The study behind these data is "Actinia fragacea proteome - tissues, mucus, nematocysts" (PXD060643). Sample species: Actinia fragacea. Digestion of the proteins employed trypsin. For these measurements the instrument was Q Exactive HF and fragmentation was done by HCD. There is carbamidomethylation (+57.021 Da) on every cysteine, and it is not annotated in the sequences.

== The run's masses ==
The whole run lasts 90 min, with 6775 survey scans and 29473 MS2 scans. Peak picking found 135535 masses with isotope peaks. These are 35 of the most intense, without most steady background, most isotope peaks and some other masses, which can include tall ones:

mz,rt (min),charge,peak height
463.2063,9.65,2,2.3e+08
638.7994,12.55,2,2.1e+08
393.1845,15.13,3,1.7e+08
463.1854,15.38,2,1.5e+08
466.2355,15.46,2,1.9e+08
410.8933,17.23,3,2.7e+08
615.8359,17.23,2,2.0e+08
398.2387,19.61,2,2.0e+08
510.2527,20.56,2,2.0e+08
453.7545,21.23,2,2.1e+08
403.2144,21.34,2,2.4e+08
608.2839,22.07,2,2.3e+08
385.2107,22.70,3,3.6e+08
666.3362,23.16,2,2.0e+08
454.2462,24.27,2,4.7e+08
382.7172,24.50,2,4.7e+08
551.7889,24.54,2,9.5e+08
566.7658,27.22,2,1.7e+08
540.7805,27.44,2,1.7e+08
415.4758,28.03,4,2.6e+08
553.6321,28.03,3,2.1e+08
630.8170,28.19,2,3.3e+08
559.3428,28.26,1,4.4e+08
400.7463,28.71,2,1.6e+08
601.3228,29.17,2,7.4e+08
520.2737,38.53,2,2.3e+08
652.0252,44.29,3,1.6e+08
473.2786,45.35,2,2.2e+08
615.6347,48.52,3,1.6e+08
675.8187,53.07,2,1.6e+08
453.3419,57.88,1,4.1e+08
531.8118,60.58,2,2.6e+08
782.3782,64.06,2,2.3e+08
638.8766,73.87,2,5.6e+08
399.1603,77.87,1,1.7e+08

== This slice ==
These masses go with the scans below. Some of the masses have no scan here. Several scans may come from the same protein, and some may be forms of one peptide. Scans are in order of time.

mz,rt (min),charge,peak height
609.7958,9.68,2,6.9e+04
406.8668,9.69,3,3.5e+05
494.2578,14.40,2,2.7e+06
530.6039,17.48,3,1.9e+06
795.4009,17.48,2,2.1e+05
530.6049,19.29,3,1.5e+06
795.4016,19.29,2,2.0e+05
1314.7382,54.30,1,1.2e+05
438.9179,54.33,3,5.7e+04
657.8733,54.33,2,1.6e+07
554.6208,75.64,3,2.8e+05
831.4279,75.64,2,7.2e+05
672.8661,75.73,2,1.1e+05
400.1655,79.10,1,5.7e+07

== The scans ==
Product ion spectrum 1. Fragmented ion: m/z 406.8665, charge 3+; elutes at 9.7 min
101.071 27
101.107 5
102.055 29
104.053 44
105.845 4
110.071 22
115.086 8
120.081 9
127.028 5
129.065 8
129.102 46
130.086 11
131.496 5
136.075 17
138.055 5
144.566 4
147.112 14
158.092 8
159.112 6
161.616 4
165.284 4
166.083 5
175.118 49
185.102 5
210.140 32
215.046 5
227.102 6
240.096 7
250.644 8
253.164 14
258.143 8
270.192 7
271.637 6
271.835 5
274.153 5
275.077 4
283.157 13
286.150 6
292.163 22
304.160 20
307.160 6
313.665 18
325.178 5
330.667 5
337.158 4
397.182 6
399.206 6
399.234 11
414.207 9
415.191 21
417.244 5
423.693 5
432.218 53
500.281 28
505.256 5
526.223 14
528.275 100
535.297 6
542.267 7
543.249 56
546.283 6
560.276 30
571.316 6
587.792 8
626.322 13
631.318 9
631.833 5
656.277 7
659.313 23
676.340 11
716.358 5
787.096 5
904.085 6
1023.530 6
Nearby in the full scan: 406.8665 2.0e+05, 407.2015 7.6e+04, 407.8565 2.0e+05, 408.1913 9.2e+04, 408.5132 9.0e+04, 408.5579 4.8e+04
Assignment: LREEMQQER - firm
Source protein: Ribosome-binding protein 1-like (LOC116301044, A0A6P8IH09, Actinia tenebrosa)
Ion assignments:
- 175.118: y1+ +R
- 304.160: y2+ +E
- 432.218: y3+ +Q
- 560.276: y4+ +Q
- 270.192: b2+ +LR
- 399.234: b3+ +E
- 528.275: b4+ +E
- 659.313: b5+ +M
- 158.092: y1-NH3+
- 286.150: y2-H2O+
- 414.207: y3-H2O+
- 415.191: y3-NH3+
- 542.267: y4-H2O+
- 543.249: y4-NH3+
- 271.637: y4-H2O++
- 337.158: y5-H2O++
- 253.164: b2-NH3+
- 500.281: a4+
- 631.318: a5+
- 101.071: imm. Q
- 102.055: imm. E
- 104.053: imm. M

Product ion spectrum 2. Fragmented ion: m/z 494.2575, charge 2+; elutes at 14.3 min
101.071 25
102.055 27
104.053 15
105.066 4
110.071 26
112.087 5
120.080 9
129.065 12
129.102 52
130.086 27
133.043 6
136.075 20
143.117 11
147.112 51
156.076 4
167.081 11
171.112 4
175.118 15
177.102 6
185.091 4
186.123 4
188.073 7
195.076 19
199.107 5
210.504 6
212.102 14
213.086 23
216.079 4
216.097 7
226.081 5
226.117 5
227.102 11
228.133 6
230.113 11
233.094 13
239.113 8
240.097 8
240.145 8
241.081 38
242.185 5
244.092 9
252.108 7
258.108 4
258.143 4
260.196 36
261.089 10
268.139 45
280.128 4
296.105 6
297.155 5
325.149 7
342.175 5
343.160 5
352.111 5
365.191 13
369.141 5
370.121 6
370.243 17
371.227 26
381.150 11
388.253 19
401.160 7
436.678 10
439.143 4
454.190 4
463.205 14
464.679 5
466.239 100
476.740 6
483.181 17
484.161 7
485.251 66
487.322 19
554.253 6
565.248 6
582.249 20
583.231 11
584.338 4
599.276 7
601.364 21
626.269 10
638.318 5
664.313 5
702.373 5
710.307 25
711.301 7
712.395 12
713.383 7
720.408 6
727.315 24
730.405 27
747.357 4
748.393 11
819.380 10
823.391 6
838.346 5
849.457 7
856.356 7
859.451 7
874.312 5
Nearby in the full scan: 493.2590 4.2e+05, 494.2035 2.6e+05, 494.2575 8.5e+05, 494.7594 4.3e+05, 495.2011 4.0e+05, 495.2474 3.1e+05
Assignment: QEENVQLK - firm
Source protein: Ribosome-binding protein 1-like (LOC116301044, A0A6P8IH09, Actinia tenebrosa)
Ion assignments:
- 147.112: y1+ +K
- 260.196: y2+ +L
- 388.253: y3+ +Q
- 487.322: y4+ +V
- 601.364: y5+ +N
- 730.405: y6+ +E
- 859.451: y7+ +E
- 258.108: b2+ +QE
- 129.102: y1-H2O+
- 130.086: y1-NH3+
- 242.185: y2-H2O+
- 370.243: y3-H2O+
- 371.227: y3-NH3+
- 584.338: y5-NH3+
- 712.395: y6-H2O+
- 713.383: y6-NH3+
- 240.097: b2-H2O+
- 241.081: b2-NH3+
- 369.141: b3-H2O+
- 370.121: b3-NH3+
- 483.181: b4-H2O+
- 484.161: b4-NH3+
- 582.249: b5-H2O+
- 583.231: b5-NH3+
- 710.307: b6-H2O+
- 823.391: b7-H2O+
- 101.071: a1+
- 230.113: a2+
- 485.251: precursor-H2O++
- 325.149: internal ENV-H2O
- 342.175: internal NVQ
- 343.160: internal ENV
- 102.055: imm. E

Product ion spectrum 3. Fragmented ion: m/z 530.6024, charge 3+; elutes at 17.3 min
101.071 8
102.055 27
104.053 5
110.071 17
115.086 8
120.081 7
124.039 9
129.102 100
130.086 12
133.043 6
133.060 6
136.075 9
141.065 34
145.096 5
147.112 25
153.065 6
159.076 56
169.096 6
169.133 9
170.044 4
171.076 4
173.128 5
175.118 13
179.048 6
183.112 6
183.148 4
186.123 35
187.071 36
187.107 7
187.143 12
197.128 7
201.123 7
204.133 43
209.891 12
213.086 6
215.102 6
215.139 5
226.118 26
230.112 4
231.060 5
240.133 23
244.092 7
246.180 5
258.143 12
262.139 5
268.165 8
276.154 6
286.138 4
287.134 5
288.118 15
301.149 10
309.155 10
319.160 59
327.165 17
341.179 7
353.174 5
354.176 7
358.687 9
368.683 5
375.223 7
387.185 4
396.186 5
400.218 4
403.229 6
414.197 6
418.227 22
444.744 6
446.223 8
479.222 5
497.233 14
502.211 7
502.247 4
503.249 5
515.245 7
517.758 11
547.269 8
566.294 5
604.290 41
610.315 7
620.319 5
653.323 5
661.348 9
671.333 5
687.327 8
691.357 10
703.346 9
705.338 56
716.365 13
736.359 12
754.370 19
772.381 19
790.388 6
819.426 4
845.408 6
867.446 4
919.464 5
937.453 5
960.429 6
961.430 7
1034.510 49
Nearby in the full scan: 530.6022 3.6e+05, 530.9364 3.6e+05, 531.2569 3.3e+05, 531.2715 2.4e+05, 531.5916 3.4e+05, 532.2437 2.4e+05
Assignment: EKPQTSTITGEVN(deam)GK - firm
Source protein: Ribosome-binding protein 1-like (LOC116301044, A0A6P8IH09, Actinia tenebrosa)
Ion assignments:
- 147.112: y1+ +K
- 204.133: y2+ +G
- 319.160: y3+ +N(deam)
- 418.227: y4+ +V
- 547.269: y5+ +E
- 604.290: y6+ +G
- 705.338: y7+ +T
- 353.174: y7++
- 919.464: y9+ +TI
- 258.143: b2+ +EK
- 671.333: b6+
- 772.381: b7+ +T
- 129.102: y1-H2O+
- 130.086: y1-NH3+
- 186.123: y2-H2O+
- 187.107: y2-NH3+
- 301.149: y3-H2O+
- 400.218: y4-H2O+
- 687.327: y7-H2O+
- 240.133: b2-H2O+
- 169.096: b3-H2O++
- 566.294: b5-H2O+
- 653.323: b6-H2O+
- 327.165: b6-H2O++
- 754.370: b7-H2O+
- 867.446: b8-H2O+
- 102.055: a1+
- 286.138: internal GEV
- 288.118: internal TGE
- 387.185: internal TGEV
- 414.197: internal PQTS
- 515.245: internal PQTST
- 101.071: imm. Q

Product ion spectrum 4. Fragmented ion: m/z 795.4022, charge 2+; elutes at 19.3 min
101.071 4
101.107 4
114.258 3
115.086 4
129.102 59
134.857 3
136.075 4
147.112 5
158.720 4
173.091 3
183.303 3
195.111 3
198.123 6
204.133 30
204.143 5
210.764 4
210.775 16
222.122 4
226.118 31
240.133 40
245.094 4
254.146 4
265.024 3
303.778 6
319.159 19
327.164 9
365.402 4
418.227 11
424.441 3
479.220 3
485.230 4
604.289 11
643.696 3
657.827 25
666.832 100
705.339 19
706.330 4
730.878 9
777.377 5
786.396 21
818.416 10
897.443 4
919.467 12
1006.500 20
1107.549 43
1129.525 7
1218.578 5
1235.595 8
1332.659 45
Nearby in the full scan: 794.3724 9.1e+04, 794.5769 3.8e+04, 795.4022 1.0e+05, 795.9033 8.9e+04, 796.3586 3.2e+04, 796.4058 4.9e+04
Same neutral mass as scan 3, in a different charge state, but 2 min later. Recurring here: scan 3's y1+, y2+, y3+, y4+, y6+, y7+ and y9+.
Assignment: EKPQTSTITGEVN(deam)GK - firm
Source protein: Ribosome-binding protein 1-like (LOC116301044, A0A6P8IH09, Actinia tenebrosa)
Ion assignments:
- 147.112: y1+ +K
- 204.133: y2+ +G
- 319.159: y3+ +N(deam)
- 418.227: y4+ +V
- 604.289: y6+ +GE
- 705.339: y7+ +T
- 818.416: y8+ +I
- 919.467: y9+ +T
- 1006.500: y10+ +S
- 1107.549: y11+ +T
- 1235.595: y12+ +Q
- 1332.659: y13+ +P
- 666.832: y13++
- 730.878: y14++ +K
- 129.102: y1-H2O+
- 1218.578: y12-NH3+
- 657.827: y13-H2O++
- 240.133: b2-H2O+
- 786.396: precursor-H2O++
- 198.123: internal PQ-CO
- 226.118: internal PQ
- 327.164: internal PQT
- 101.071: imm. Q
- 101.107: imm. K

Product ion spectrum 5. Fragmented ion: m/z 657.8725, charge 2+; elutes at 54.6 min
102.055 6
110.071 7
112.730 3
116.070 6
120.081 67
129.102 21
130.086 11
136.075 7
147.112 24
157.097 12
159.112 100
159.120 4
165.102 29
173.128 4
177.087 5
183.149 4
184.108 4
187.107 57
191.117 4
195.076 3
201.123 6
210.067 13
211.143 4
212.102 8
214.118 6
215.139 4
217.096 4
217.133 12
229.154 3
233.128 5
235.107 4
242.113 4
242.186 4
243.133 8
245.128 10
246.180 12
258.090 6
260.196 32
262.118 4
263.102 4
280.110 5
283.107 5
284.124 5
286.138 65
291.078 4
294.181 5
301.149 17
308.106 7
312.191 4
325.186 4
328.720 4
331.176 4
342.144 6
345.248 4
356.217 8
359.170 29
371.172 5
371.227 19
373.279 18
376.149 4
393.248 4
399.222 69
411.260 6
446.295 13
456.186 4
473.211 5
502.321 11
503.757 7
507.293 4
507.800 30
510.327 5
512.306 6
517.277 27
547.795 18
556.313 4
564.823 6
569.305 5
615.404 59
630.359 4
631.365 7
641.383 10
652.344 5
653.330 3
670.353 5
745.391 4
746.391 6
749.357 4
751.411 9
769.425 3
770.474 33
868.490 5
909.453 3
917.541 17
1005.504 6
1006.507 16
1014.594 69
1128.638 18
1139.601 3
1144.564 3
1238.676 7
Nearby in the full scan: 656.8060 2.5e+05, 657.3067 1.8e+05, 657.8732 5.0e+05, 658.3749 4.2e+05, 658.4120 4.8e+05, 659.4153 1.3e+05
Assignment: SVNPFNPITVVK - firm
Source protein: Gelsolin-like protein 1 (LOC116300251, A0A6P8IEX9, Actinia tenebrosa)
Ion assignments:
- 147.112: y1+ +K
- 246.180: y2+ +V
- 345.248: y3+ +V
- 446.295: y4+ +T
- 328.720: y6++ +PI
- 770.474: y7+ +N
- 917.541: y8+ +F
- 1014.594: y9+ +P
- 507.800: y9++
- 1128.638: y10+ +N
- 564.823: y10++
- 187.107: b2+ +SV
- 301.149: b3+ +N
- 129.102: y1-H2O+
- 130.086: y1-NH3+
- 229.154: y2-NH3+
- 556.313: y10-NH3++
- 284.124: b3-NH3+
- 159.112: a2+
- 294.181: internal PIT-H2O
- 312.191: internal PIT
- 325.186: internal NPI
- 359.170: internal NPF
- 411.260: internal PITV
- 473.211: internal NPFN
- 510.327: internal PITVV
- 569.305: internal PFNPI
- 670.353: internal PFNPIT
- 120.081: imm. F

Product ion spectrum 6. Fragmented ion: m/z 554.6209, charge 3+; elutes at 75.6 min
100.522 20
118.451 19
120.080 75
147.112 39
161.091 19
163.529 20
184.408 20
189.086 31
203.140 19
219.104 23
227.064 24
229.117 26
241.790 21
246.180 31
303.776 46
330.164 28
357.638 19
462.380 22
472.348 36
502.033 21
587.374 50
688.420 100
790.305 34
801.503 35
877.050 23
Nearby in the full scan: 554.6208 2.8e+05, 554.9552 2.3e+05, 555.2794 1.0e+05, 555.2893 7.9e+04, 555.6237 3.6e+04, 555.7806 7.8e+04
Assignment: STEDELDALTDLLVK - firm
Source protein: Zyxin (LOC116286839, A0A6P8H1K7, Actinia tenebrosa)
Ion assignments:
- 147.112: y1+ +K
- 246.180: y2+ +V
- 472.348: y4+ +LL
- 587.374: y5+ +D
- 688.420: y6+ +T
- 801.503: y7+ +L
- 189.086: b2+ +ST
- 790.305: b7+
- 161.091: a2+
- 229.117: internal LD
- 330.164: internal LTD

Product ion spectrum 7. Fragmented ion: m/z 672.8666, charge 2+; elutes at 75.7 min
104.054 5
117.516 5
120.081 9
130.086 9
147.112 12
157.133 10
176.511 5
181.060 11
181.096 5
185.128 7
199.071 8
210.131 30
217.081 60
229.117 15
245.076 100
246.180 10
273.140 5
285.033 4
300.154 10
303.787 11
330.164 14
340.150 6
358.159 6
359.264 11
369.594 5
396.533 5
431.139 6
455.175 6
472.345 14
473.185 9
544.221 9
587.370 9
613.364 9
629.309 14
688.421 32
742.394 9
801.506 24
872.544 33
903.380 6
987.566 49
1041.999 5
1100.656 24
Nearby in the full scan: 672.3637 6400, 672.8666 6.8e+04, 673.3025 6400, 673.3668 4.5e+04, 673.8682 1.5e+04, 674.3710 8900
Compared with scan 6, the neutral mass is about 317.12 Da lighter. Shared peaks include that scan's y1+, y2+, y4+, y5+, y6+ and y7+. Shifted by that mass: that scan's b7+ to 473.185 (b4+ here).
Assignment: DELDALTDLLVK - firm
Source protein: Zyxin (LOC116286839, A0A6P8H1K7, Actinia tenebrosa)
Ion assignments:
- 147.112: y1+ +K
- 246.180: y2+ +V
- 359.264: y3+ +L
- 472.345: y4+ +L
- 587.370: y5+ +D
- 688.421: y6+ +T
- 801.506: y7+ +L
- 872.544: y8+ +A
- 987.566: y9+ +D
- 1100.656: y10+ +L
- 245.076: b2+ +DE
- 358.159: b3+ +L
- 473.185: b4+ +D
- 544.221: b5+ +A
- 130.086: y1-NH3+
- 340.150: b3-H2O+
- 455.175: b4-H2O+
- 217.081: a2+
- 330.164: a3+
- 157.133: internal AL-CO
- 185.128: internal AL
- 229.117: internal LD
- 300.154: internal LDA

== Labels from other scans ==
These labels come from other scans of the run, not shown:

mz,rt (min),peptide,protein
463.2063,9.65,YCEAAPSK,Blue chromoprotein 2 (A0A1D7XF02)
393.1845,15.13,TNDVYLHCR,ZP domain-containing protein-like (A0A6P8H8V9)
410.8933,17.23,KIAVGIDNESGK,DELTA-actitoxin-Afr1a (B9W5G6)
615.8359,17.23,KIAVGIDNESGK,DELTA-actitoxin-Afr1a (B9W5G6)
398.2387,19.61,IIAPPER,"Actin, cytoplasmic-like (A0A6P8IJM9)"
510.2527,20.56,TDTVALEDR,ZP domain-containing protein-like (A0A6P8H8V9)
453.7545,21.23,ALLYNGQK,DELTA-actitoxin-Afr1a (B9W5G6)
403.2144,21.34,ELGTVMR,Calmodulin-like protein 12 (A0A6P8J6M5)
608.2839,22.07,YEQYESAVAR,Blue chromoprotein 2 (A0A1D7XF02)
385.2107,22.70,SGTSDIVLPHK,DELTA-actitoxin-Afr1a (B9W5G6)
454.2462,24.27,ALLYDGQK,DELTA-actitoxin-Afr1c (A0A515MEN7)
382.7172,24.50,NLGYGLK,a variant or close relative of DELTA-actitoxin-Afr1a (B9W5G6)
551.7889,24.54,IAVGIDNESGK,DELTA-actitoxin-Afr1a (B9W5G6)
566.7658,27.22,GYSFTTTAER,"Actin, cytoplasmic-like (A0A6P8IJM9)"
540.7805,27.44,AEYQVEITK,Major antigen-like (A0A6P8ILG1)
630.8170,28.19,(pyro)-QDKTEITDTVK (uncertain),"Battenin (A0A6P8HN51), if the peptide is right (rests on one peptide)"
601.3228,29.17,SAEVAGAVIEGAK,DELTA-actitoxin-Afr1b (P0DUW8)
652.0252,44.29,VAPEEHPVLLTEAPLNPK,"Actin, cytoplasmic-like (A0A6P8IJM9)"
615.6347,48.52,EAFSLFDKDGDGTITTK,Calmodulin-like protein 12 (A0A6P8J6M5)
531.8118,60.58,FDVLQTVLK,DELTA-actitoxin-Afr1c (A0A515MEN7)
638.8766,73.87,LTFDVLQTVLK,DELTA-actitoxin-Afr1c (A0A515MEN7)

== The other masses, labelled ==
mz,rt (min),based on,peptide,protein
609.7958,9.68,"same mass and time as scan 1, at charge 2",LREEMQQER,Ribosome-binding protein 1-like (A0A6P8IH09)
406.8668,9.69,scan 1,LREEMQQER,Ribosome-binding protein 1-like (A0A6P8IH09)
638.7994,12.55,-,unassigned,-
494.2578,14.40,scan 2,QEENVQLK,Ribosome-binding protein 1-like (A0A6P8IH09)
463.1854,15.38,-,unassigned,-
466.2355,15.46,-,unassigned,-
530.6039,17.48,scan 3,EKPQTSTITGEVN(deam)GK,Ribosome-binding protein 1-like (A0A6P8IH09)
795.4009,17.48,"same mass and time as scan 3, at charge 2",EKPQTSTITGEVN(deam)GK,Ribosome-binding protein 1-like (A0A6P8IH09)
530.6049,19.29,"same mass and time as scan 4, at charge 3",EKPQTSTITGEVN(deam)GK,Ribosome-binding protein 1-like (A0A6P8IH09)
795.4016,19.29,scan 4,EKPQTSTITGEVN(deam)GK,Ribosome-binding protein 1-like (A0A6P8IH09)
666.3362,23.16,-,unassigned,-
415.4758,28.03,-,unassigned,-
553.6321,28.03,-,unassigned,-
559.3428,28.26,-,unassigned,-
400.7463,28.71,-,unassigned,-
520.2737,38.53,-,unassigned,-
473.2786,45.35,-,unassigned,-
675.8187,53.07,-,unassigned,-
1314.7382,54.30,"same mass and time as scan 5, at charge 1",SVNPFNPITVVK,Gelsolin-like protein 1 (A0A6P8IEX9)
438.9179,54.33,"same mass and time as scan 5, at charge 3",SVNPFNPITVVK,Gelsolin-like protein 1 (A0A6P8IEX9)
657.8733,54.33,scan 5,SVNPFNPITVVK,Gelsolin-like protein 1 (A0A6P8IEX9)
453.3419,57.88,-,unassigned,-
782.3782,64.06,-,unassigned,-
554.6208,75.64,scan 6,STEDELDALTDLLVK,Zyxin (A0A6P8H1K7)
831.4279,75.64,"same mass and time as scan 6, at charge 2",STEDELDALTDLLVK,Zyxin (A0A6P8H1K7)
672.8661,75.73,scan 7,DELDALTDLLVK,Zyxin (A0A6P8H1K7)
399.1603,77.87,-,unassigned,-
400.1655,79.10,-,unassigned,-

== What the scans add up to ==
- Scans 1, 2, 3 and 4: 3 peptides of Ribosome-binding protein 1-like (LOC116301044, A0A6P8IH09, Actinia tenebrosa). These scans cover residues 210-224, 297-305 and 370-377 of its 1109 residues.
- Scans 6 and 7: 2 peptides of Zyxin (LOC116286839, A0A6P8H1K7, Actinia tenebrosa). These scans cover residues 73-87 of its 305 residues.